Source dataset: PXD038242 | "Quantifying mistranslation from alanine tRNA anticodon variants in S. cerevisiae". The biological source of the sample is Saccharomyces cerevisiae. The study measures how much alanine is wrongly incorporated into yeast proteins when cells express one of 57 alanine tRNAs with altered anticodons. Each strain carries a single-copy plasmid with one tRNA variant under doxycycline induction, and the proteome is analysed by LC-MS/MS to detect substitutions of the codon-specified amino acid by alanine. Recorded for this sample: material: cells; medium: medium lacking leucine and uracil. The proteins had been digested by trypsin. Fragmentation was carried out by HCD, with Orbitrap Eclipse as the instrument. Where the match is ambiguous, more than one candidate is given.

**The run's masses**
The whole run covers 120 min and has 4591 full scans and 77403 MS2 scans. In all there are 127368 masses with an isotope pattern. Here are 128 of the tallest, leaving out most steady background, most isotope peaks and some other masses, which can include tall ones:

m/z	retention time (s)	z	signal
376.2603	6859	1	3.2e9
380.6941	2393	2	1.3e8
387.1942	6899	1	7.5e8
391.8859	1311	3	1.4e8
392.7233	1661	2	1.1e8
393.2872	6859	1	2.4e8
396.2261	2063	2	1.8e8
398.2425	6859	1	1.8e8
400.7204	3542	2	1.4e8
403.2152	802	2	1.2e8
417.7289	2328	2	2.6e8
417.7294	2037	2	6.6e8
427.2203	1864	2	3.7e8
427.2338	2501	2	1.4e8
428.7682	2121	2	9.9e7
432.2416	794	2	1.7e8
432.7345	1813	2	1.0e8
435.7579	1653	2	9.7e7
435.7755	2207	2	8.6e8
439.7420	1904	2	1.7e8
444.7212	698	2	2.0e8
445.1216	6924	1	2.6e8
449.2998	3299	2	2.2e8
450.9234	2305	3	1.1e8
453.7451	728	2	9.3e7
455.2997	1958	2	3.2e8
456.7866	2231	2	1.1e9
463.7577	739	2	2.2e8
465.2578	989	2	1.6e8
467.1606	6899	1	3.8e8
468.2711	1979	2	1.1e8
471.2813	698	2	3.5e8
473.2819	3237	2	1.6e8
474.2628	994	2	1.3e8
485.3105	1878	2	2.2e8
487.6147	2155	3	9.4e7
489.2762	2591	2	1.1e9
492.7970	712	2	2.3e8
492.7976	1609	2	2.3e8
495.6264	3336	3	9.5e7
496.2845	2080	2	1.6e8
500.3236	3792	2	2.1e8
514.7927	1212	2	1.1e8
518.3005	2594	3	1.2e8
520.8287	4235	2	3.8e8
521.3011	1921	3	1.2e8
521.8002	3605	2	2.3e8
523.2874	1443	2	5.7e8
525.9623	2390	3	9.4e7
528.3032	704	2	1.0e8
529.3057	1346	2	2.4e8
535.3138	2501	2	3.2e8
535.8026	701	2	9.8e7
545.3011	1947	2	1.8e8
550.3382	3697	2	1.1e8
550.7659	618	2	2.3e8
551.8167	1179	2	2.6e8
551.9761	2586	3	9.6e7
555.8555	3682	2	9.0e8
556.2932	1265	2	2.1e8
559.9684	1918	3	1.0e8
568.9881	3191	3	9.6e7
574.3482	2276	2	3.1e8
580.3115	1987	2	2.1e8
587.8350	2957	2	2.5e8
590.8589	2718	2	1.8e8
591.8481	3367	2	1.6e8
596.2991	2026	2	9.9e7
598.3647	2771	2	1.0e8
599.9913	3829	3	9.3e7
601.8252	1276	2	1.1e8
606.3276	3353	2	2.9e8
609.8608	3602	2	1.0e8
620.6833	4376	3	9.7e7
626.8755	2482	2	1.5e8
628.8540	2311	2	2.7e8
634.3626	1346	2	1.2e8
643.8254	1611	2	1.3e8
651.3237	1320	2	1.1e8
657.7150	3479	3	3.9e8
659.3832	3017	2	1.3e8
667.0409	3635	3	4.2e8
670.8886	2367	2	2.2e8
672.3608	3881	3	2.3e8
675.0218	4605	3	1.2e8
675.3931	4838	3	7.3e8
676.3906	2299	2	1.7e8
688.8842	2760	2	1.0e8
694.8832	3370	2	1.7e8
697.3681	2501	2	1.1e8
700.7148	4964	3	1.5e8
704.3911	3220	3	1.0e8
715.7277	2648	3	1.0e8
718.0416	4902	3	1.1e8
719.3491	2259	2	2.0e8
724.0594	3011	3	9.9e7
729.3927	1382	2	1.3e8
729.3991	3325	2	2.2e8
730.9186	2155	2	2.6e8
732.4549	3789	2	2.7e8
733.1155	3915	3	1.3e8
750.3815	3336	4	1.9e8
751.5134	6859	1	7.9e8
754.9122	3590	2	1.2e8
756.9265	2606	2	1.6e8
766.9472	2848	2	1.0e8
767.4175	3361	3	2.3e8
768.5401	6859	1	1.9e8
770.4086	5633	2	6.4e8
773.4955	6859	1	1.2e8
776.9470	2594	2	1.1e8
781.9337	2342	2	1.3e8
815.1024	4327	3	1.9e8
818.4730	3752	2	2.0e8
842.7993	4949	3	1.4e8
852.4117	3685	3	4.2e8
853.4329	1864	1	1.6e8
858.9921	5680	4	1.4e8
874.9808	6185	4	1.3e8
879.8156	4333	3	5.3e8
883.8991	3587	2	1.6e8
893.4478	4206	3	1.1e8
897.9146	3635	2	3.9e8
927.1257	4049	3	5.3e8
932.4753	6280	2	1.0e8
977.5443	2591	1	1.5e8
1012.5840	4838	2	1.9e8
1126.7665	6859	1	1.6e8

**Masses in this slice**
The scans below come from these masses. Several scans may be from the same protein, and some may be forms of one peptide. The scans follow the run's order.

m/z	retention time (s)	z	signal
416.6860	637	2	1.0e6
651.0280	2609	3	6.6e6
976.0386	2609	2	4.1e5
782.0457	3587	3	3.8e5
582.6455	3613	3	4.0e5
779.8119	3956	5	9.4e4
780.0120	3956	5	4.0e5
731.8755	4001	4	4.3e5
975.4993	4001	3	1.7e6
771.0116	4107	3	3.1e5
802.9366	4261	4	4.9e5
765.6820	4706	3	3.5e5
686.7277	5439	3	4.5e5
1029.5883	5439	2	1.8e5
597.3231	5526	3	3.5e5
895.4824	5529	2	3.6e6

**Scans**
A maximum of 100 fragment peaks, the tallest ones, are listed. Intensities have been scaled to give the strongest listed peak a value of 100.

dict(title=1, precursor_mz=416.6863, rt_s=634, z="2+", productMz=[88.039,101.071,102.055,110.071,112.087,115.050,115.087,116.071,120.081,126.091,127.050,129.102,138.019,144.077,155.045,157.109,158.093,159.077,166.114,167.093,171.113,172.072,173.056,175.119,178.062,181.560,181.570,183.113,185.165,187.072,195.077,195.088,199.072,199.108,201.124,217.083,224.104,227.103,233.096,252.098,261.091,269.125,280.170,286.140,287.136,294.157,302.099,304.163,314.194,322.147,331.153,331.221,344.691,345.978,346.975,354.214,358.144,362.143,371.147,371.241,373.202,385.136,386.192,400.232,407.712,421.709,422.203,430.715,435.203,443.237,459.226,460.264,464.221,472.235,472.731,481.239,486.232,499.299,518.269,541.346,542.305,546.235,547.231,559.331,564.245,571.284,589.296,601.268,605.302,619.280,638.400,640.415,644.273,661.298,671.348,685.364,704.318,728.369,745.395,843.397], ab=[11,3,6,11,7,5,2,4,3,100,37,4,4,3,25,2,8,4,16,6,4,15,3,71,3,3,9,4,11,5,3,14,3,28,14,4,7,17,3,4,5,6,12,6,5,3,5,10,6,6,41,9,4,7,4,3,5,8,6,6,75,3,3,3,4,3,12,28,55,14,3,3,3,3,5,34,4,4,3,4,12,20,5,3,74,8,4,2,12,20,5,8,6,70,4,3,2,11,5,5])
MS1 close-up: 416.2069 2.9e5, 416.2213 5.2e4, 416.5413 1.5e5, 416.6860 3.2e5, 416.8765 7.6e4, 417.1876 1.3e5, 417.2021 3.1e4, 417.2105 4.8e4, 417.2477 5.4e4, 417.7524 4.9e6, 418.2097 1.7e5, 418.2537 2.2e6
What it could be:
1. GNPEMER (prob. 98%)
Source protein: Phosphoribosylformylglycinamidine synthase (ADE6, P38972)
Peak identities: 102.055 is imm(E) | 112.087 is imm(R-NH3) | 144.077 is a_2+ | 155.045 is b_2-NH3+ | 157.109 is y_1-H2O+ | 158.093 is y_1-NH3+ | 172.072 is b_2+ | 175.119 is y_1+ | 252.098 is b_3-NH3+ | 269.125 is b_3+ | 287.136 is y_2-NH3+ | 304.163 is y_2+ | 322.147 is y_5-H2O++ | 331.153 is y_5++ | 358.144 is PEM internal | 435.203 is y_3+ | 546.235 is y_4-H2O+ | 564.245 is y_4+ | 644.273 is y_5-NH3+ | 661.298 is y_5+

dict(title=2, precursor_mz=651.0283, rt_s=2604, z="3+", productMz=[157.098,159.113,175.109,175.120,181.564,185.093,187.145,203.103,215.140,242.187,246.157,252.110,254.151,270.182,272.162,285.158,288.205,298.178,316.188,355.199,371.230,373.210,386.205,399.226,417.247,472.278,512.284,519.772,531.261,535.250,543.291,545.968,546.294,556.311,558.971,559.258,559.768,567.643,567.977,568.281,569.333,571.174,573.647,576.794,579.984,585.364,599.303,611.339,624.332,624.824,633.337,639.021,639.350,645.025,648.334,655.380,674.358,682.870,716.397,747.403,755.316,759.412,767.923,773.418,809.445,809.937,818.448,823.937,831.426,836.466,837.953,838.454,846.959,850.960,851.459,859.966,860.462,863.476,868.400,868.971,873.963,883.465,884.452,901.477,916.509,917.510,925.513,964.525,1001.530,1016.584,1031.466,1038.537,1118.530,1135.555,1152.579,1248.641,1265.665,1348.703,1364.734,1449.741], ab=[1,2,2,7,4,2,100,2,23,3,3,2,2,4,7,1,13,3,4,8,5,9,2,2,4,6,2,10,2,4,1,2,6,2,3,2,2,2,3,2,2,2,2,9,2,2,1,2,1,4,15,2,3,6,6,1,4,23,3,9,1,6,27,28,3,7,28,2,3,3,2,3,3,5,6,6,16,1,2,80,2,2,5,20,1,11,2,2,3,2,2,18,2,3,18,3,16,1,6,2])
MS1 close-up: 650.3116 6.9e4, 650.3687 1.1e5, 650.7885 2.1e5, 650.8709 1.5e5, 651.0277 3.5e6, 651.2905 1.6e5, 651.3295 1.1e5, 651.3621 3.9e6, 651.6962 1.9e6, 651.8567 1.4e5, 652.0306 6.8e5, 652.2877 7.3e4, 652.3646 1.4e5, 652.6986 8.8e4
What it could be:
1. TLTTK[Acetyl]VLNHQGK[Acetyl]EEIR (prob. 90%)
Source protein: Phosphoribosylformylglycinamidine synthase (ADE6, P38972)
Peak identities: 175.109 is TT-CO internal | 175.120 is y_1+ | 185.093 is TT-H2O internal | 187.145 is a_2+ | 203.103 is TT internal | 215.140 is b_2+ | 242.187 is K[Acetyl]V-CO internal | 252.110 is NH internal | 254.151 is TK[Acetyl]-H2O internal | 270.182 is K[Acetyl]V internal | 272.162 is TK[Acetyl] internal | 288.205 is y_2+ | 298.178 is b_3-H2O+ | 316.188 is b_3+ | 355.199 is TTK[Acetyl]-H2O internal | 371.230 is TK[Acetyl]V internal | 373.210 is TTK[Acetyl] internal | 399.226 is b_4-H2O+ | 417.247 is y_3+ | 472.278 is TTK[Acetyl]V internal | 519.772 is y_8++ | 545.968 is y_13+++ | 546.294 is y_4+ | 568.281 is y_9-NH3++ | 569.333 is b_5-H2O+ | 576.794 is y_9++ | 624.332 is y_10-H2O++ | 624.824 is y_10-NH3++ | 633.337 is y_10++ | 645.025 is p-H2O+++ | 674.358 is y_11-NH3++ | 682.870 is y_11++ | 716.397 is y_5+ | 759.412 is b_13-NH3++ | 767.923 is b_13++ | 773.418 is y_6+ | 809.445 is y_13-H2O++ | 809.937 is y_13-NH3++ | 818.448 is y_13++ | 859.966 is y_14-H2O++ | 860.462 is y_14-NH3++ | 868.971 is y_14++ | 883.465 is y_7-H2O+ | 884.452 is y_7-NH3+ | 901.477 is y_7+ | 916.509 is y_15-H2O++ | 925.513 is y_15++ | 1038.537 is y_8+ | 1135.555 is y_9-NH3+ | 1152.579 is y_9+ | 1248.641 is y_10-NH3+ | 1265.665 is y_10+ | 1364.734 is y_11+

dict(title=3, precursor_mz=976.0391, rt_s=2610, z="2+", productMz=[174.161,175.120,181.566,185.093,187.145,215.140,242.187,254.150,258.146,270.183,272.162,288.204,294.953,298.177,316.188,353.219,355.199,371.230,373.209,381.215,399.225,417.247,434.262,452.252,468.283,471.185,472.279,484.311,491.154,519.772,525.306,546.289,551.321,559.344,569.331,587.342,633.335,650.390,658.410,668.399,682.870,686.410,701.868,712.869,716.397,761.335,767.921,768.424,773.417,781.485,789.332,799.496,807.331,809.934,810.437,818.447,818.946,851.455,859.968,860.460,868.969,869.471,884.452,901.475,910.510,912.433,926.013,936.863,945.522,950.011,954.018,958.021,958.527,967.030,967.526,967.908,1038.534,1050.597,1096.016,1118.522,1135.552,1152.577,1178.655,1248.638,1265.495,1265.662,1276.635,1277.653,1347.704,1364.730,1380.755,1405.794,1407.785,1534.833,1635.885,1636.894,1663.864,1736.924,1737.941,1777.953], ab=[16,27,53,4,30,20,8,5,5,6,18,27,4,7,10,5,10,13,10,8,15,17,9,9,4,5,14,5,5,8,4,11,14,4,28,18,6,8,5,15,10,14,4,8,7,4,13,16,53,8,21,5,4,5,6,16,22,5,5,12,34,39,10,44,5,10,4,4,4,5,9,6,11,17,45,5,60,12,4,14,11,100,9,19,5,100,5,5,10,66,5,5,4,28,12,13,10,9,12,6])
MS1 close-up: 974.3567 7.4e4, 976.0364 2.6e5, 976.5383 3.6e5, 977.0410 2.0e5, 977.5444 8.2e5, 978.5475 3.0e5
The same neutral mass as scan 2, in a different charge state and at about the same time. Recurring here: scan 2's y_8++, y_9+, y_10+, y_10++, y_11+, y_11++, y_13++ and y_14++.
What it could be:
1. TLTTK[Acetyl]VLNHQGK[Acetyl]EEIR (prob. 90%)
Source protein: Phosphoribosylformylglycinamidine synthase (ADE6, P38972)
Peak identities: 175.120 is y_1+ | 187.145 is a_2+ | 215.140 is b_2+ | 242.187 is K[Acetyl]V-CO internal | 254.150 is TK[Acetyl]-H2O internal | 270.183 is K[Acetyl]V internal | 272.162 is TK[Acetyl] internal | 288.204 is y_2+ | 298.177 is b_3-H2O+ | 316.188 is b_3+ | 353.219 is TK[Acetyl]V-H2O internal | 355.199 is TTK[Acetyl]-H2O internal | 371.230 is TK[Acetyl]V internal | 373.209 is TTK[Acetyl] internal | 399.225 is b_4-H2O+ | 417.247 is y_3+ | 472.279 is TTK[Acetyl]V internal | 484.311 is TK[Acetyl]VL internal | 519.772 is y_8++ | 546.289 is y_4+ | 559.344 is a_5+ | 569.331 is b_5-H2O+ | 587.342 is b_5+ | 633.335 is y_10++ | 658.410 is a_6+ | 668.399 is b_6-H2O+ | 682.870 is y_11++ | 686.410 is b_6+ | 716.397 is y_5+ | 767.921 is b_13++ | 768.424 is b_13++ iso1 | 773.417 is y_6+ | 781.485 is b_7-H2O+ | 799.496 is b_7+ | 809.934 is y_13-NH3++ | 810.437 is y_13-NH3++ iso1 | 818.447 is y_13++ | 818.946 is y_13++ iso1 | 859.968 is y_14-H2O++ | 860.460 is y_14-NH3++ | 868.969 is y_14++ | 869.471 is y_14++ iso1 | 884.452 is y_7-NH3+ | 901.475 is y_7+ | 967.030 is p-H2O++ | 967.526 is p-NH3++ | 1038.534 is y_8+ | 1050.597 is b_9+ | 1135.552 is y_9-NH3+ | 1152.577 is y_9+ | 1178.655 is b_10+ | 1248.638 is y_10-NH3+ | 1265.662 is y_10+ | 1347.704 is y_11-NH3+ | 1364.730 is y_11+ | 1405.794 is b_12+ | 1534.833 is b_13+ | 1635.885 is y_13+ | 1636.894 is y_13+ iso1 | 1663.864 is b_14+ | 1736.924 is y_14+ | 1737.941 is y_14+ iso1

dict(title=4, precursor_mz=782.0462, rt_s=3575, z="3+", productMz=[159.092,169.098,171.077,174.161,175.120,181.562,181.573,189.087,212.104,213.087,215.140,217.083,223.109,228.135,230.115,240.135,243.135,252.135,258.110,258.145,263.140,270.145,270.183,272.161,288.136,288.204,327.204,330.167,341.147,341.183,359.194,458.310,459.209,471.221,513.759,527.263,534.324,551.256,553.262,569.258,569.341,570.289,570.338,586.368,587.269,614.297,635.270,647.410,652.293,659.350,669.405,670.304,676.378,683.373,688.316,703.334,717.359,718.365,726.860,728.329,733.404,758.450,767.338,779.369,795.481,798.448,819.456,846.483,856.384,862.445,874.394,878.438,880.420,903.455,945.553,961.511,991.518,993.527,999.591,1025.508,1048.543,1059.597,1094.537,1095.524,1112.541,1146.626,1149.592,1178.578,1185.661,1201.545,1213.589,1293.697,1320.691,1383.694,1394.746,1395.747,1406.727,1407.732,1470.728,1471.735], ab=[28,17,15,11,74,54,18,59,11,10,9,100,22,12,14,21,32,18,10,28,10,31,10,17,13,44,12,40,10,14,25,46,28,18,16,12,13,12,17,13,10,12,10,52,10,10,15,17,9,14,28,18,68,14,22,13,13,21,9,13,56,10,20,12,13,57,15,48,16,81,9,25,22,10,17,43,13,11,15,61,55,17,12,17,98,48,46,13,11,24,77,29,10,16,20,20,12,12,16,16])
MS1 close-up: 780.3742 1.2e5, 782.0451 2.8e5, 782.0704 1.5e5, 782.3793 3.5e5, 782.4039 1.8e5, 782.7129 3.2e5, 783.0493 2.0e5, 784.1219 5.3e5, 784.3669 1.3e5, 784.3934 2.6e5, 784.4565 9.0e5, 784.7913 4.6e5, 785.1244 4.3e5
What it could be:
1. SELEQTWSK[Acetyl]TSYEM[Oxidation]QK[Acetyl]LR (prob. 90%)
Source protein: Phosphoribosylformylglycinamidine synthase (ADE6, P38972)
Peak identities: 159.092 is imm(W) | 175.120 is y_1+ | 189.087 is a_2+ | 212.104 is QT-H2O internal | 215.140 is EL-CO internal | 217.083 is b_2+ | 230.115 is QT internal | 240.135 is SK[Acetyl]-H2O internal | 243.135 is EL internal | 258.110 is EQ internal | 258.145 is SK[Acetyl] internal | 272.161 is K[Acetyl]T internal | 288.136 is TW internal | 288.204 is y_2+ | 330.167 is b_3+ | 341.183 is SK[Acetyl]T-H2O internal | 359.194 is SK[Acetyl]T internal | 458.310 is y_3+ | 459.209 is b_4+ | 569.258 is b_5-H2O+ | 569.341 is y_4-NH3+ | 586.368 is y_4+ | 587.269 is b_5+ | 669.405 is y_5-CH4SO+ | 670.304 is b_6-H2O+ | 688.316 is b_6+ | 726.860 is y_11-H2O++ | 733.404 is y_5+ | 798.448 is y_6-CH4SO+ | 856.384 is b_7-H2O+ | 862.445 is y_6+ | 874.394 is b_7+ | 961.511 is y_7-CH4SO+ | 1025.508 is y_7+ | 1048.543 is y_8-CH4SO+ | 1094.537 is y_8-H2O+ | 1095.524 is y_8-NH3+ | 1112.541 is y_8+ | 1149.592 is y_9-CH4SO+ | 1213.589 is y_9+ | 1383.694 is y_10+ | 1406.727 is y_11-CH4SO+ | 1407.732 is y_11-CH4SO+ iso1 | 1470.728 is y_11+ | 1471.735 is y_11+ iso1

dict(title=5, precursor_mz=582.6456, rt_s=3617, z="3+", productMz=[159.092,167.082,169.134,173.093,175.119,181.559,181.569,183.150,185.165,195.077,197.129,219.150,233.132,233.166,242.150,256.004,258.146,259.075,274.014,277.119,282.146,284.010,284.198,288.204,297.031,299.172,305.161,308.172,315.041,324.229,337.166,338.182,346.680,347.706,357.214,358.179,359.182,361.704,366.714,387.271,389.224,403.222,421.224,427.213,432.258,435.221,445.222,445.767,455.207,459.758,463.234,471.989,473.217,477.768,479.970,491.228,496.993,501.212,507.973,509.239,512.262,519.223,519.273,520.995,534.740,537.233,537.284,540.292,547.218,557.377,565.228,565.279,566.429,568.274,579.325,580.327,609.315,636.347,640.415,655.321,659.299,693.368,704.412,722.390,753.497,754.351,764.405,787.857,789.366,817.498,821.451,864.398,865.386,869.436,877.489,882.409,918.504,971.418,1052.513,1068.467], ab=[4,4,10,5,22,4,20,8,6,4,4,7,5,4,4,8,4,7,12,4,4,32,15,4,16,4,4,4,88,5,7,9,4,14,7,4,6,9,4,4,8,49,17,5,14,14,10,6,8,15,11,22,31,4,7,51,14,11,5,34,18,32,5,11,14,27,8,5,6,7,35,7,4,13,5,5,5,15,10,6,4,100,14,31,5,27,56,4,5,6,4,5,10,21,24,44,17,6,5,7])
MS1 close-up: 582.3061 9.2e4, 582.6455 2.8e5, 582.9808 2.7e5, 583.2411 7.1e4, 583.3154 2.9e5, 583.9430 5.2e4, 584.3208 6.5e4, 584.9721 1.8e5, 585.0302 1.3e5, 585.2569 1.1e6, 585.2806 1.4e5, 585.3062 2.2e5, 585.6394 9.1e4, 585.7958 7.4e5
What it could be:
1. GFHK[Acetyl]PIM[Oxidation]IAGGFGTVR (prob. 95%)
Source protein: Phosphoribosylformylglycinamidine synthase (ADE6, P38972)
Peak identities: 175.119 is y_1+ | 242.150 is IAG internal | 258.146 is GTV internal | 299.172 is IAGG internal | 305.161 is b_5++ | 338.182 is y_7-H2O++ | 358.179 is PIM[Oxidation] internal | 361.704 is b_6++ | 432.258 is y_4+ | 435.221 is b_7++ | 512.262 is b_4+ | 579.325 is y_5+ | 609.315 is b_5+ | 636.347 is y_6+ | 693.368 is y_7+ | 764.405 is y_8+ | 869.436 is b_7+ | 877.489 is y_9+

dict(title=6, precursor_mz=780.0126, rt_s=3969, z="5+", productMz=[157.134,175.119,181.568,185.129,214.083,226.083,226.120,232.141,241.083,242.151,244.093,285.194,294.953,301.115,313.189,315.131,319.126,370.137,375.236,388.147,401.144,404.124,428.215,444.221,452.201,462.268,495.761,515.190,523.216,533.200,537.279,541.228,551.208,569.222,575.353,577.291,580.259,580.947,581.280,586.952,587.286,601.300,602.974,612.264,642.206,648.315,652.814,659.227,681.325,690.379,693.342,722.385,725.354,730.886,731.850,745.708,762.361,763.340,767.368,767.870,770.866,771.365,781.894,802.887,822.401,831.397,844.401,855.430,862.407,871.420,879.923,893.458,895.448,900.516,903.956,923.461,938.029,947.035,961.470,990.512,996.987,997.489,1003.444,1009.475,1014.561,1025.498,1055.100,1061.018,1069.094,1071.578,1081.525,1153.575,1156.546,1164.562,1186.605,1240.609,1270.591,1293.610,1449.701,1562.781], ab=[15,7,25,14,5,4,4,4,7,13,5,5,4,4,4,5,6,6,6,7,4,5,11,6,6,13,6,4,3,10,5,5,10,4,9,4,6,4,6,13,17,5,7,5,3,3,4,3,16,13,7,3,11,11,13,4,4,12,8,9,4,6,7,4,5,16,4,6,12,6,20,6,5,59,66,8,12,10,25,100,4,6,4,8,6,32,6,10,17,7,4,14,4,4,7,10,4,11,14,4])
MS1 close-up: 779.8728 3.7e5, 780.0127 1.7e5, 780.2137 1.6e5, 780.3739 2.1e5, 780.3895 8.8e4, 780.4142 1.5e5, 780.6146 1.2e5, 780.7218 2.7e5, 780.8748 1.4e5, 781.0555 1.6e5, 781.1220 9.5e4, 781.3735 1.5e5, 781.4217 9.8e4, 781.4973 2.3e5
What it could be:
1. IPLLIK[Acetyl]VETHNHPTAVSPFPGAATGSGGEIRDEGATGR via the M+1 peak (prob. 90%)
Source protein: Phosphoribosylformylglycinamidine synthase (ADE6, P38972)
Peak identities: 175.119 is y_1+ | 232.141 is y_2+ | 444.221 is y_5-NH3+ | 586.952 is y_19+++ | 587.286 is y_19+++ iso1 | 652.814 is y_13++ | 681.325 is y_14++ | 731.850 is y_15++ | 767.368 is y_16++ | 767.870 is y_16++ iso1 | 802.887 is y_17++ | 831.397 is y_18++ | 879.923 is y_19++ | 938.029 is b_17-H2O++ | 947.035 is b_17++ | 1069.094 is b_19++ | 1153.575 is y_34+++

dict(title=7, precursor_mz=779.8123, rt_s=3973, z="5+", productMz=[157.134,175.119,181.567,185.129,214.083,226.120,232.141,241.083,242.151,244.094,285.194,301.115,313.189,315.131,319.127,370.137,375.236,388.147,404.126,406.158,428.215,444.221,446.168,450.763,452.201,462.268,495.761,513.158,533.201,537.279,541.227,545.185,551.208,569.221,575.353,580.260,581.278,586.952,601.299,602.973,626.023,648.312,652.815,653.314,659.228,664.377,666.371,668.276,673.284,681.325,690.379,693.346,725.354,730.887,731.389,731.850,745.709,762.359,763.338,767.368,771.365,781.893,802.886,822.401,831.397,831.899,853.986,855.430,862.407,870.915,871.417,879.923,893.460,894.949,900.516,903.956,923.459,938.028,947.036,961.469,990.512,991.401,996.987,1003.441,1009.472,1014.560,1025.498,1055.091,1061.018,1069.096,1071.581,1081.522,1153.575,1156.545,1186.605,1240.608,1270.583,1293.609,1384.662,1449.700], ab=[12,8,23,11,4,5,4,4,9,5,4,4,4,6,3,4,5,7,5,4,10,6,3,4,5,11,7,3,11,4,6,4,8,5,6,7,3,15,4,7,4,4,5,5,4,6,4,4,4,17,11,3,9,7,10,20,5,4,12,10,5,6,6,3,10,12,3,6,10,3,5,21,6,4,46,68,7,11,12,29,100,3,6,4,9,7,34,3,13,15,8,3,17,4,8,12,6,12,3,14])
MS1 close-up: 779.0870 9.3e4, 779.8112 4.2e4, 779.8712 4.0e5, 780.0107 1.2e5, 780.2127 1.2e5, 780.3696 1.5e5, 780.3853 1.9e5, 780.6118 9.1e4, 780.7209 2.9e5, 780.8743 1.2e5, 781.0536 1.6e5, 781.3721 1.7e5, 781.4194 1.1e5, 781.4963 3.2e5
What it could be:
1. IPLLIK[Acetyl]VETHNHPTAVSPFPGAATGSGGEIRDEGATGR (prob. 90%)
Source protein: Phosphoribosylformylglycinamidine synthase (ADE6, P38972)
Peak identities: 175.119 is y_1+ | 232.141 is y_2+ | 444.221 is y_5-NH3+ | 586.952 is y_19+++ | 652.815 is y_13++ | 653.314 is y_13++ iso1 | 681.325 is y_14++ | 731.850 is y_15++ | 767.368 is y_16++ | 802.886 is y_17++ | 831.397 is y_18++ | 831.899 is y_18++ iso1 | 853.986 is b_15++ | 870.915 is y_19-H2O++ | 871.417 is y_19-NH3++ | 879.923 is y_19++ | 938.028 is b_17-H2O++ | 947.036 is b_17++ | 1069.096 is b_19++ | 1153.575 is y_34+++

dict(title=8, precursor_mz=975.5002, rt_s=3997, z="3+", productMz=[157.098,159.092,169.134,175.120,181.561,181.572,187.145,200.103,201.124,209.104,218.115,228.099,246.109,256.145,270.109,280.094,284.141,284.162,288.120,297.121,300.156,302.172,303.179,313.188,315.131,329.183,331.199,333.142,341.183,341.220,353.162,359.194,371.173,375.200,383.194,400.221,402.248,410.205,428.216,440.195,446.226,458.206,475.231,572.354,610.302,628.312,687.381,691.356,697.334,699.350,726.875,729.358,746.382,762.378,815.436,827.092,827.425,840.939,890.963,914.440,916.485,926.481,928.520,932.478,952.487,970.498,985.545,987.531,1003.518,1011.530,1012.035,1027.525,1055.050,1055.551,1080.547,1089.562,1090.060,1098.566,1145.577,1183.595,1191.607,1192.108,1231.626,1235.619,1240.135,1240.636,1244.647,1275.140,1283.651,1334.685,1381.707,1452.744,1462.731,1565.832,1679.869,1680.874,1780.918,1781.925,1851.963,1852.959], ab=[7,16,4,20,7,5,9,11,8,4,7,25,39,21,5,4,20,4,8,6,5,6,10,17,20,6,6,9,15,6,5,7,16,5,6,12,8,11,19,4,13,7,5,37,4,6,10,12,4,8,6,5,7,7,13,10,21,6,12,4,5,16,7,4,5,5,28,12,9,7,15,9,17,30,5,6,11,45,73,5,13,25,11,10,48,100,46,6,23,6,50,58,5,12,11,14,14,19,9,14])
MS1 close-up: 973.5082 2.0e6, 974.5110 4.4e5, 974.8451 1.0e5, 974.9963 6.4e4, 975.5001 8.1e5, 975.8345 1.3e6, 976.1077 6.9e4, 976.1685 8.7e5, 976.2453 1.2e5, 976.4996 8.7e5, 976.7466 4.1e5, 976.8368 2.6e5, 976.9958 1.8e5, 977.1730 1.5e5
What it could be:
1. SGTISPWSSK[Acetyl]ATNIAHVC[Carbamidomethyl]GLQDK[Acetyl]VQR (prob. 90%)
Source protein: Phosphoribosylformylglycinamidine synthase (ADE6, P38972)
Peak identities: 159.092 is imm(W) | 175.120 is y_1+ | 201.124 is IS internal | 209.104 is AH internal | 218.115 is a_3+ | 228.099 is b_3-H2O+ | 246.109 is b_3+ | 256.145 is PW-CO internal | 284.141 is PW internal | 284.162 is TIS-H2O internal | 302.172 is TIS internal | 303.179 is y_2+ | 329.183 is SK[Acetyl]A internal | 331.199 is a_4+ | 341.183 is b_4-H2O+ | 353.162 is SPW-H2O internal | 359.194 is b_4+ | 371.173 is SPW internal | 400.221 is ATNI internal | 402.248 is y_3+ | 428.216 is b_5-H2O+ | 446.226 is b_5+ | 458.206 is SPWS internal | 572.354 is y_4+ | 628.312 is PWSSK[Acetyl] internal | 687.381 is y_5+ | 691.356 is y_11++ | 699.350 is PWSSK[Acetyl]A internal | 726.875 is y_12++ | 729.358 is b_7+ | 815.436 is y_6+ | 890.963 is y_15++ | 926.481 is y_16++ | 928.520 is y_7+ | 985.545 is y_8+ | 1011.530 is y_17++ | 1012.035 is y_17++ iso1 | 1055.050 is y_18++ | 1055.551 is y_18++ iso1 | 1089.562 is y_19-H2O++ | 1090.060 is y_19-NH3++ | 1098.566 is y_19++ | 1145.577 is y_9+ | 1191.607 is y_20++ | 1192.108 is y_20++ iso1 | 1231.626 is y_21-NH3++ | 1240.135 is y_21++ | 1240.636 is y_21++ iso1 | 1244.647 is y_10+ | 1275.140 is y_22-NH3++ | 1283.651 is y_22++ | 1381.707 is y_11+ | 1452.744 is y_12+ | 1565.832 is y_13+ | 1679.869 is y_14+ | 1680.874 is y_14+ iso1 | 1780.918 is y_15+ | 1781.925 is y_15+ iso1 | 1851.963 is y_16+ | 1852.959 is y_16+ iso1

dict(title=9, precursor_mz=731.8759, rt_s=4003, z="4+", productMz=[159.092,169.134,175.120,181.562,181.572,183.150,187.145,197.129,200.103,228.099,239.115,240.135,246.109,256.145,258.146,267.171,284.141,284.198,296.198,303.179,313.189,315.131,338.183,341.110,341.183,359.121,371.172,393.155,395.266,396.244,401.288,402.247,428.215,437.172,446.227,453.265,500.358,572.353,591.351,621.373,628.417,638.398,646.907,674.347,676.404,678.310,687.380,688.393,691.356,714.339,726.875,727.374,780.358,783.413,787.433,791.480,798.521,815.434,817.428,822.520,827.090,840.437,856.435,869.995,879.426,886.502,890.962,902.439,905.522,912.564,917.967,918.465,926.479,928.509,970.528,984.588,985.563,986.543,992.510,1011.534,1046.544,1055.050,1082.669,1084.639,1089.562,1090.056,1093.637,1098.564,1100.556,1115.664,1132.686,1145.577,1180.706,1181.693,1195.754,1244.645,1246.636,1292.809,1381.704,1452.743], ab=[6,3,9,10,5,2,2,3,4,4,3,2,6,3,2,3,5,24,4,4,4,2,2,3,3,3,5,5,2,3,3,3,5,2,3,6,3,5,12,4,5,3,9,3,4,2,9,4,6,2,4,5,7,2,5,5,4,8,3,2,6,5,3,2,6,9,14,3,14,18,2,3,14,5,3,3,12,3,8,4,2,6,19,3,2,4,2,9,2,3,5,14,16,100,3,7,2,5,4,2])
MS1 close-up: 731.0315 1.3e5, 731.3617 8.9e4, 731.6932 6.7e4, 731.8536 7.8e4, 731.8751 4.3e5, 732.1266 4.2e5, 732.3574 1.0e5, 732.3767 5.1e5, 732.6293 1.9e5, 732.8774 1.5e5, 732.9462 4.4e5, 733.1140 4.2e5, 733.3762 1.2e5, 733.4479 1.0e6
The same neutral mass as scan 8, in a different charge state and at about the same time. Shared peaks include that scan's y_11++, y_12+, y_12++, y_15++, y_16++, y_17++, y_18++ and y_19++.
What it could be:
1. SGTISPWSSK[Acetyl]ATNIAHVC[Carbamidomethyl]GLQDK[Acetyl]VQR (prob. 90%)
Source protein: Phosphoribosylformylglycinamidine synthase (ADE6, P38972)
Peak identities: 159.092 is imm(W) | 175.120 is y_1+ | 228.099 is b_3-H2O+ | 246.109 is b_3+ | 303.179 is y_2+ | 341.183 is b_4-H2O+ | 371.172 is SPW internal | 402.247 is y_3+ | 428.215 is b_5-H2O+ | 446.227 is b_5+ | 572.353 is y_4+ | 687.380 is y_5+ | 691.356 is y_11++ | 726.875 is y_12++ | 727.374 is p-H2O++++ | 783.413 is y_13++ | 815.434 is y_6+ | 827.090 is y_21+++ | 840.437 is y_14++ | 890.962 is y_15++ | 917.967 is y_16-NH3++ | 918.465 is y_16-NH3++ iso1 | 926.479 is y_16++ | 1011.534 is y_17++ | 1046.544 is y_18-NH3++ | 1055.050 is y_18++ | 1089.562 is y_19-H2O++ | 1090.056 is y_19-NH3++ | 1098.564 is y_19++ | 1145.577 is y_9+ | 1244.645 is y_10+ | 1381.704 is y_11+ | 1452.743 is y_12+

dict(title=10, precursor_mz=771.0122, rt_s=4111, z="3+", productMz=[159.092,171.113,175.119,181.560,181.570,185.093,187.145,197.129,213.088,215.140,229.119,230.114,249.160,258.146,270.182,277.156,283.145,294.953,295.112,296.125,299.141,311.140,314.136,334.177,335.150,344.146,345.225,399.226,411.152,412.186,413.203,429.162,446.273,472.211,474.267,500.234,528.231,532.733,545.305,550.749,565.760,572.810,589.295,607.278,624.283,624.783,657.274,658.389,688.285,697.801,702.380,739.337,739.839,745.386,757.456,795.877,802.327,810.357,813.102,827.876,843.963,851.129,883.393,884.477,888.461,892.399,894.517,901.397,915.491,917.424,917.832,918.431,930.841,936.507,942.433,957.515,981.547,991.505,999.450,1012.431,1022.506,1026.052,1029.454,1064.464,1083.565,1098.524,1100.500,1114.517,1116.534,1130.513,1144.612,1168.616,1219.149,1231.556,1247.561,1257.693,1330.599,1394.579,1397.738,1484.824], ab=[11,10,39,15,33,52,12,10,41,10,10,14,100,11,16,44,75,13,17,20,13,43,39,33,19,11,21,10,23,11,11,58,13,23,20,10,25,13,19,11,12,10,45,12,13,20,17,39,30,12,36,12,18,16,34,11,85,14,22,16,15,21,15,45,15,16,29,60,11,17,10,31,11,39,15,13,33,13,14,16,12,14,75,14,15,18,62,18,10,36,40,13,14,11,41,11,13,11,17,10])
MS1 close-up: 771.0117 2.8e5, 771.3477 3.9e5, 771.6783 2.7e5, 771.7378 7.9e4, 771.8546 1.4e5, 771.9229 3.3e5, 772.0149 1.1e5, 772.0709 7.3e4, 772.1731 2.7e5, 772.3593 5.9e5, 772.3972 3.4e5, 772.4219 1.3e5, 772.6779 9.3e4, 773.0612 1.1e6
What it could be:
1. DPTDVELFM[Oxidation]FAQVNSEHC[Carbamidomethyl]R (prob. 99%)
Source protein: Phosphoribosylformylglycinamidine synthase (ADE6, P38972)
Peak identities: 175.119 is y_1+ | 185.093 is a_2+ | 213.088 is b_2+ | 296.125 is b_3-H2O+ | 314.136 is b_3+ | 335.150 is y_2+ | 344.146 is DVE internal | 411.152 is b_4-H2O+ | 413.203 is PTDV internal | 429.162 is b_4+ | 472.211 is y_3+ | 500.234 is a_5+ | 528.231 is b_5+ | 550.749 is y_9++ | 624.283 is y_10++ | 624.783 is y_10++ iso1 | 657.274 is b_6+ | 688.285 is y_5+ | 697.801 is y_11++ | 795.877 is y_13-CH4SO++ | 802.327 is y_6+ | 827.876 is y_13++ | 883.393 is y_7-H2O+ | 892.399 is y_14++ | 901.397 is y_7+ | 917.424 is b_8+ | 999.450 is y_16++ | 1012.431 is y_8-NH3+ | 1029.454 is y_8+ | 1064.464 is b_9+ | 1100.500 is y_9+ | 1247.561 is y_10+ | 1330.599 is y_11-CH4SO+

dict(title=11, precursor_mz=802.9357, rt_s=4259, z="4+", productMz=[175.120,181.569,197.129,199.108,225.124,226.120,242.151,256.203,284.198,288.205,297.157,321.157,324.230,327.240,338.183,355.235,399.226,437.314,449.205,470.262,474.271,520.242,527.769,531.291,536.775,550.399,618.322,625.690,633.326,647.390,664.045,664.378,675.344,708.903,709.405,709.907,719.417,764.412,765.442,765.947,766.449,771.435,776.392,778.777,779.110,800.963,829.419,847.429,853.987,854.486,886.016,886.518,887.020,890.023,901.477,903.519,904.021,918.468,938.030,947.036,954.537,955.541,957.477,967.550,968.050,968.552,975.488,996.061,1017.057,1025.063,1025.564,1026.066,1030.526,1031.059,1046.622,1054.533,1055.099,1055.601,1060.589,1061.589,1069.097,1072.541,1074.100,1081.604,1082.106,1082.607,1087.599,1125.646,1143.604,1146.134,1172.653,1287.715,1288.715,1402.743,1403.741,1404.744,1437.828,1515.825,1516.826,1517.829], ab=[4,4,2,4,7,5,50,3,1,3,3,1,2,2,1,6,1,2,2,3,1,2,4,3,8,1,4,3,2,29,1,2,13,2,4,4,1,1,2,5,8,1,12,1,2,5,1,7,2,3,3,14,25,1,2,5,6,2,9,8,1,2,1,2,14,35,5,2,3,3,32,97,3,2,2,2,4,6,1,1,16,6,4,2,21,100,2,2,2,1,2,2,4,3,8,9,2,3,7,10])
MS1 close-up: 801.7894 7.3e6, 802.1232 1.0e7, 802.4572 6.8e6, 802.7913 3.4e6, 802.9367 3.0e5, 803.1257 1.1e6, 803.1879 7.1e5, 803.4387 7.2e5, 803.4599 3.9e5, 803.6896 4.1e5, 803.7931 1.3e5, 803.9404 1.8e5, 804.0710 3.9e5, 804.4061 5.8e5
Against scan 7, this peptide measures about 686.31 Da lighter. The peaks in common include scan 7's b_15++, b_17++, b_19++ and y_1+. Shifted by that mass, divided by the ion's charge: that scan's y_19++ to 536.775 (y_12++ here).
What it could be:
1. IPLLIK[Acetyl]VETHNHPTAVSPFPGAATGSGGEIR (prob. 99%)
Source protein: Phosphoribosylformylglycinamidine synthase (ADE6, P38972)
Peak identities: 175.120 is y_1+ | 288.205 is y_2+ | 324.230 is b_3+ | 437.314 is b_4+ | 474.271 is y_4+ | 527.769 is y_12-H2O++ | 531.291 is y_5+ | 536.775 is y_12++ | 550.399 is b_5+ | 618.322 is y_6+ | 664.045 is b_18+++ | 664.378 is b_18+++ iso1 | 675.344 is y_7+ | 719.417 is b_12++ | 776.392 is y_8+ | 829.419 is y_9-H2O+ | 847.429 is y_9+ | 853.987 is b_15++ | 854.486 is b_15++ iso1 | 903.519 is b_16++ | 904.021 is b_16++ iso1 | 918.468 is y_10+ | 938.030 is b_17-H2O++ | 947.036 is b_17++ | 957.477 is y_11-H2O+ | 975.488 is y_11+ | 1054.533 is y_12-H2O+ | 1060.589 is b_19-NH3++ | 1069.097 is b_19++ | 1072.541 is y_12+ | 1146.134 is b_21++ | 1172.653 is b_22-H2O++ | 1437.828 is b_12+

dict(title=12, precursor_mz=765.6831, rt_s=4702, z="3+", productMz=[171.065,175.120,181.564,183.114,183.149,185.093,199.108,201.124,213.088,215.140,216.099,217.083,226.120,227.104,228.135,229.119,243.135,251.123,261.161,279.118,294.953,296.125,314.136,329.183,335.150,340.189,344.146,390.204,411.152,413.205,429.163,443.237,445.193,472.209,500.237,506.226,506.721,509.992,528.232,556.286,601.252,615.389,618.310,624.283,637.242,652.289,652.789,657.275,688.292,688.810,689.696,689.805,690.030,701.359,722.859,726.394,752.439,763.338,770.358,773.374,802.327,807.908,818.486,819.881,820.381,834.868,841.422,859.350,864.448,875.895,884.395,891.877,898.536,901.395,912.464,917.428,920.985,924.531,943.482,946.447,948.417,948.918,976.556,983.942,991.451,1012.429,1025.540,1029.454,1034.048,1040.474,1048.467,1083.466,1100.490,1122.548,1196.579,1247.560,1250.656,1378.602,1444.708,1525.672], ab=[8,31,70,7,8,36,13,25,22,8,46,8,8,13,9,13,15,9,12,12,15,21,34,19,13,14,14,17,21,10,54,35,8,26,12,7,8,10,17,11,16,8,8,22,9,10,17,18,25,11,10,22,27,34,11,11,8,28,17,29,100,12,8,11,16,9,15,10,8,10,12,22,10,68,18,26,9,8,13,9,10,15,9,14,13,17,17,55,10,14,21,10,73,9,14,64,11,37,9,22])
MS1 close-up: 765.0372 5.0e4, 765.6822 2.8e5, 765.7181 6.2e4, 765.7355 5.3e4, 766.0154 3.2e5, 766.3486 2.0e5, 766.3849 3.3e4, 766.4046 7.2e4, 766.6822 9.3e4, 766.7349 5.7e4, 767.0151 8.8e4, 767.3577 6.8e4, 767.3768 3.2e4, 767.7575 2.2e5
Compared with scan 10, the neutral mass is about 15.99 Da lighter. Recurring here: that scan's y_2+, y_3+, y_6+, y_7+, y_8+, y_9+, y_10+ and y_10++. Moved by the same mass, divided by the ion's charge: scan 10's b_9+ to 1048.467, y_11++ to 689.805, y_13++ to 819.881, y_14++ to 884.395, y_16++ to 991.451.
What it could be:
1. DPTDVELFMFAQVNSEHC[Carbamidomethyl]R (prob. 98%)
Source protein: Phosphoribosylformylglycinamidine synthase (ADE6, P38972)
Peak identities: 175.120 is y_1+ | 185.093 is a_2+ | 199.108 is PT internal | 201.124 is VE-CO internal | 213.088 is b_2+ | 215.140 is EL-CO internal | 217.083 is TD internal | 228.135 is QV internal | 229.119 is VE internal | 243.135 is EL internal | 251.123 is FM-CO internal | 261.161 is LF internal | 279.118 is FM internal | 296.125 is b_3-H2O+ | 314.136 is b_3+ | 335.150 is y_2+ | 344.146 is DVE internal | 390.204 is ELF internal | 411.152 is b_4-H2O+ | 413.205 is PTDV internal | 429.163 is b_4+ | 445.193 is TDVE internal | 472.209 is y_3+ | 500.237 is a_5+ | 506.226 is y_8-H2O++ | 506.721 is y_8-NH3++ | 528.232 is b_5+ | 601.252 is y_4+ | 624.283 is y_10++ | 657.275 is b_6+ | 689.805 is y_11++ | 763.338 is y_12++ | 770.358 is b_7+ | 802.327 is y_6+ | 819.881 is y_13++ | 820.381 is y_13++ iso1 | 875.895 is y_14-NH3++ | 884.395 is y_14++ | 901.395 is y_7+ | 917.428 is b_8+ | 991.451 is y_16++ | 1012.429 is y_8-NH3+ | 1029.454 is y_8+ | 1048.467 is b_9+ | 1083.466 is y_9-NH3+ | 1100.490 is y_9+ | 1247.560 is y_10+ | 1378.602 is y_11+ | 1525.672 is y_12+

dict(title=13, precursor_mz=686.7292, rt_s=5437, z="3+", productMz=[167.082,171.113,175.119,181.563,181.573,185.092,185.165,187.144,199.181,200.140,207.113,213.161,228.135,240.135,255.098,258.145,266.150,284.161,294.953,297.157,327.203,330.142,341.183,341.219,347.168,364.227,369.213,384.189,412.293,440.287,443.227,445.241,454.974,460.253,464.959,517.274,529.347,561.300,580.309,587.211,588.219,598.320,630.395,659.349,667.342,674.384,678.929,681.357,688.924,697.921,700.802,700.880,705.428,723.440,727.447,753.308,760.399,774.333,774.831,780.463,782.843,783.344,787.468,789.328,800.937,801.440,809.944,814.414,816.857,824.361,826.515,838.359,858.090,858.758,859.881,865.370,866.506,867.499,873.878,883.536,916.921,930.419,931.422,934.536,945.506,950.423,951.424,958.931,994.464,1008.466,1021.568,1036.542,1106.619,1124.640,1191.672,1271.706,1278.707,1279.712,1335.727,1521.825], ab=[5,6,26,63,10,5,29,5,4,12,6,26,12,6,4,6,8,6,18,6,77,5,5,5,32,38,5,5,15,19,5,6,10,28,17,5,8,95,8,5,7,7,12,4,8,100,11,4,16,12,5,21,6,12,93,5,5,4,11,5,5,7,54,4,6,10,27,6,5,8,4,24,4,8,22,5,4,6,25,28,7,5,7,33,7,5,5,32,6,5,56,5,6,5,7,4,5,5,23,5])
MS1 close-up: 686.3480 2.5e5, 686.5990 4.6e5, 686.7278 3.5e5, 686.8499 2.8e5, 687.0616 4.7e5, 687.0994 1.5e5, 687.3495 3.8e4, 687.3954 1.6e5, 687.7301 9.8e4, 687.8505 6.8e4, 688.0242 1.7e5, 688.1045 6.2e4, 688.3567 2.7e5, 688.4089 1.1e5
What it could be:
1. VLNLPSVGSK[Acetyl]SFLITIGDR (prob. 99%)
Source protein: Phosphoribosylformylglycinamidine synthase (ADE6, P38972)
Peak identities: 167.082 is PS-H2O internal | 171.113 is IG internal | 175.119 is y_1+ | 185.092 is PS internal | 185.165 is a_2+ | 200.140 is LN-CO internal | 213.161 is b_2+ | 228.135 is LN internal | 240.135 is SK[Acetyl]-H2O internal | 258.145 is SK[Acetyl] internal | 266.150 is PSV-H2O internal | 284.161 is PSV internal | 327.203 is b_3+ | 330.142 is y_3-NH3+ | 341.183 is PSVG internal | 341.219 is LNL internal | 347.168 is y_3+ | 412.293 is a_4+ | 440.287 is b_4+ | 443.227 is y_4-NH3+ | 460.253 is y_4+ | 561.300 is y_5+ | 598.320 is PSVGSK[Acetyl] internal | 674.384 is y_6+ | 705.428 is b_7-H2O+ | 723.440 is b_7+ | 780.463 is b_8+ | 787.468 is y_7+ | 800.937 is y_15-H2O++ | 801.440 is y_15-H2O++ iso1 | 809.944 is y_15++ | 867.499 is b_9+ | 934.536 is y_8+ | 1021.568 is y_9+ | 1106.619 is b_11-H2O+ | 1124.640 is b_11+ | 1191.672 is y_10+ | 1271.706 is b_12+ | 1278.707 is y_11+ | 1279.712 is y_11+ iso1 | 1335.727 is y_12+ | 1521.825 is y_14+

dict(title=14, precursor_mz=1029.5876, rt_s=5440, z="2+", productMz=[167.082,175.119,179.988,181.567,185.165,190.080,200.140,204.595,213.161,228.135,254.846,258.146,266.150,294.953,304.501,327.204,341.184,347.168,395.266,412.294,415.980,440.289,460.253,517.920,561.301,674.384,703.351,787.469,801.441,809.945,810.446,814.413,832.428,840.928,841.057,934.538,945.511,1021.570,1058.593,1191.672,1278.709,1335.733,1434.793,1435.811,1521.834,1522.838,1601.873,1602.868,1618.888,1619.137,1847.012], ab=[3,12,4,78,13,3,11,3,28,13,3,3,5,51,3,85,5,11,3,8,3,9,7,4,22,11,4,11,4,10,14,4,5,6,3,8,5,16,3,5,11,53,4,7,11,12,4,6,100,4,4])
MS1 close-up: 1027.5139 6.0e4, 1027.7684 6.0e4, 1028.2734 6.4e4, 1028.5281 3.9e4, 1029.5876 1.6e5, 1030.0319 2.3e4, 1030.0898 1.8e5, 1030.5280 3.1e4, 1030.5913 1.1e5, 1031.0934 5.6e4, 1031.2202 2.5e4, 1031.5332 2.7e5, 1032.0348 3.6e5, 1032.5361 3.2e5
Same neutral mass as scan 13, at another charge and at about the same time. Recurring here: that scan's y_7+, y_8+, y_9+, y_10+, y_11+, y_12+, y_14+ and y_15++.
What it could be:
1. VLNLPSVGSK[Acetyl]SFLITIGDR (prob. 99%)
Source protein: Phosphoribosylformylglycinamidine synthase (ADE6, P38972)
Peak identities: 175.119 is y_1+ | 185.165 is a_2+ | 200.140 is LN-CO internal | 213.161 is b_2+ | 228.135 is LN internal | 258.146 is SK[Acetyl] internal | 327.204 is b_3+ | 341.184 is PSVG internal | 347.168 is y_3+ | 412.294 is a_4+ | 440.289 is b_4+ | 460.253 is y_4+ | 561.301 is y_5+ | 674.384 is y_6+ | 787.469 is y_7+ | 809.945 is y_15++ | 810.446 is y_15++ iso1 | 934.538 is y_8+ | 1021.570 is y_9+ | 1191.672 is y_10+ | 1278.709 is y_11+ | 1335.733 is y_12+ | 1434.793 is y_13+ | 1521.834 is y_14+ | 1522.838 is y_14+ iso1 | 1618.888 is y_15+

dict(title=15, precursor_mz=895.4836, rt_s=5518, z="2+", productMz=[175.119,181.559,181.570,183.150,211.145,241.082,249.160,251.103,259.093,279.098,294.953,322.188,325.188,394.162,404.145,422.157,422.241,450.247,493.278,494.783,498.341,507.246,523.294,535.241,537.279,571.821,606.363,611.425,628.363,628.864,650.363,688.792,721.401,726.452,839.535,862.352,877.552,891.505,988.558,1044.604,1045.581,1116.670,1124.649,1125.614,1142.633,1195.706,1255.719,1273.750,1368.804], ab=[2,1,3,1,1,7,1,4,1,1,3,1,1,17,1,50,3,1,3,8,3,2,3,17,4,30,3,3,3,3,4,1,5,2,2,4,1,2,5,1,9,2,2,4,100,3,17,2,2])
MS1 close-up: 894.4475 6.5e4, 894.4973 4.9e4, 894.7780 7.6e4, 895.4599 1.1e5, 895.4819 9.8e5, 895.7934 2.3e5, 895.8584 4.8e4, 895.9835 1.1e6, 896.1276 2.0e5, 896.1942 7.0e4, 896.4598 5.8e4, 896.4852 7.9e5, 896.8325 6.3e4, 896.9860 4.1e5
What it could be:
1. [Acetyl]-TDYILPGPK[Acetyl]ALSQFR (prob. 99%)
Source protein: Phosphoribosylformylglycinamidine synthase (ADE6, P38972)
Peak identities: 175.119 is y_1+ | 183.150 is LP-CO internal | 211.145 is LP internal | 241.082 is b_2-H2O+ | 251.103 is DY-CO internal | 259.093 is b_2+ | 279.098 is DY internal | 322.188 is y_2+ | 325.188 is GPK[Acetyl] internal | 394.162 is a_3+ | 404.145 is b_3-H2O+ | 422.157 is b_3+ | 422.241 is PGPK[Acetyl] internal | 450.247 is y_3+ | 493.278 is PGPK[Acetyl]A internal | 494.783 is y_8++ | 507.246 is a_4+ | 523.294 is y_9++ | 535.241 is b_4+ | 537.279 is y_4+ | 571.821 is y_10++ | 606.363 is PGPK[Acetyl]AL internal | 628.363 is y_11++ | 628.864 is y_11++ iso1 | 650.363 is y_5+ | 721.401 is y_6+ | 891.505 is y_7+ | 988.558 is y_8+ | 1045.581 is y_9+ | 1125.614 is y_10-NH3+ | 1142.633 is y_10+ | 1255.719 is y_11+ | 1368.804 is y_12+

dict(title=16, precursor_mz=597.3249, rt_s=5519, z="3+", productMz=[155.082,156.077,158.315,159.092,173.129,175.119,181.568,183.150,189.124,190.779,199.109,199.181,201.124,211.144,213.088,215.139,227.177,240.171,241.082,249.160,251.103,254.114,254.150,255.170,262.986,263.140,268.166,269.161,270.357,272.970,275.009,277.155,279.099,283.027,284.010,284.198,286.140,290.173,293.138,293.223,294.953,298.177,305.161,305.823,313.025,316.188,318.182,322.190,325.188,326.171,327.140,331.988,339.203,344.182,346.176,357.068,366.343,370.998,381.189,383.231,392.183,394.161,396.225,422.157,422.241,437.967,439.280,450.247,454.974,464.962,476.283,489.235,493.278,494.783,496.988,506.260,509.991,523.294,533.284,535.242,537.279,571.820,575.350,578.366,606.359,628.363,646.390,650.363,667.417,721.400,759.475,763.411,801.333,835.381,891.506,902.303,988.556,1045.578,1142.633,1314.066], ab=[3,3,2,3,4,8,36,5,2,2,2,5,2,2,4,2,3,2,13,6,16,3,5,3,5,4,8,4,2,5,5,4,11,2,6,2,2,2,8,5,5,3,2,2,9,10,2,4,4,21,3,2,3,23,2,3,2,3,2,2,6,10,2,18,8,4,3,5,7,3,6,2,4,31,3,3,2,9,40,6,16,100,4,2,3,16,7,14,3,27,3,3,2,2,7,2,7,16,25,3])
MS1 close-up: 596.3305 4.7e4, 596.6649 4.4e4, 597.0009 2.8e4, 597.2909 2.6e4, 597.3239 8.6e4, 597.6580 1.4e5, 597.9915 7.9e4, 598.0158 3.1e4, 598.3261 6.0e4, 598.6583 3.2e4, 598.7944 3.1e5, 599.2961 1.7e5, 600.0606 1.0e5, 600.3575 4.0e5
The same neutral mass as scan 15, at another charge and at about the same time. The peaks in common include that scan's y_7+, y_8+, y_8++, y_9+, y_9++, y_10+, y_10++ and y_11++.
What it could be:
1. [Acetyl]-TDYILPGPK[Acetyl]ALSQFR (prob. 99%)
Source protein: Phosphoribosylformylglycinamidine synthase (ADE6, P38972)
Peak identities: 155.082 is PG internal | 173.129 is LS-CO internal | 175.119 is y_1+ | 183.150 is LP-CO internal | 199.181 is IL-CO internal | 201.124 is LS internal | 211.144 is LP internal | 227.177 is IL internal | 240.171 is PK[Acetyl]-CO internal | 241.082 is b_2-H2O+ | 249.160 is YI-CO internal | 251.103 is DY-CO internal | 268.166 is PK[Acetyl] internal | 277.155 is YI internal | 279.099 is DY internal | 305.161 is y_2-NH3+ | 322.190 is y_2+ | 325.188 is GPK[Acetyl] internal | 339.203 is PK[Acetyl]A internal | 392.183 is DYI internal | 394.161 is a_3+ | 396.225 is GPK[Acetyl]A internal | 422.157 is b_3+ | 422.241 is PGPK[Acetyl] internal | 450.247 is y_3+ | 493.278 is PGPK[Acetyl]A internal | 494.783 is y_8++ | 523.294 is y_9++ | 535.242 is b_4+ | 537.279 is y_4+ | 571.820 is y_10++ | 606.359 is PGPK[Acetyl]AL internal | 628.363 is y_11++ | 650.363 is y_5+ | 721.400 is y_6+ | 891.506 is y_7+ | 988.556 is y_8+ | 1045.578 is y_9+ | 1142.633 is y_10+

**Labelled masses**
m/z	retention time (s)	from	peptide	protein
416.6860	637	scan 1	GNPEMER	ADE6
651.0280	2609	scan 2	TLTTK[Acetyl]VLNHQGK[Acetyl]EEIR	ADE6
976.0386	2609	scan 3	TLTTK[Acetyl]VLNHQGK[Acetyl]EEIR	ADE6
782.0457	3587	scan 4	SELEQTWSK[Acetyl]TSYEM[Oxidation]QK[Acetyl]LR	ADE6
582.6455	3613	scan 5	GFHK[Acetyl]PIM[Oxidation]IAGGFGTVR	ADE6
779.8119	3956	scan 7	IPLLIK[Acetyl]VETHNHPTAVSPFPGAATGSGGEIRDEGATGR	ADE6
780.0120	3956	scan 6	IPLLIK[Acetyl]VETHNHPTAVSPFPGAATGSGGEIRDEGATGR via the M+1 peak	ADE6
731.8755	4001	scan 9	SGTISPWSSK[Acetyl]ATNIAHVC[Carbamidomethyl]GLQDK[Acetyl]VQR	ADE6
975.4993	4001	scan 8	SGTISPWSSK[Acetyl]ATNIAHVC[Carbamidomethyl]GLQDK[Acetyl]VQR	ADE6
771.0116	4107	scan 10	DPTDVELFM[Oxidation]FAQVNSEHC[Carbamidomethyl]R	ADE6
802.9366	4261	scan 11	IPLLIK[Acetyl]VETHNHPTAVSPFPGAATGSGGEIR	ADE6
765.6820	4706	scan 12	DPTDVELFMFAQVNSEHC[Carbamidomethyl]R	ADE6
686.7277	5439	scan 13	VLNLPSVGSK[Acetyl]SFLITIGDR	ADE6
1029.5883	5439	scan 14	VLNLPSVGSK[Acetyl]SFLITIGDR	ADE6
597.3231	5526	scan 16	[Acetyl]-TDYILPGPK[Acetyl]ALSQFR	ADE6
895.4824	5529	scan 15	[Acetyl]-TDYILPGPK[Acetyl]ALSQFR	ADE6

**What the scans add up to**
- Scans 1, 2, 3, 4, 5, 6, 7, 8, 9, 10, 11, 12, 13, 14, 15 and 16: 10 peptides of Phosphoribosylformylglycinamidine synthase (ADE6, P38972). These scans cover residues 2-16, 107-132, 237-255, 325-362, 429-460, 513-519, 681-699 and 1030-1047 of its 1358 residues.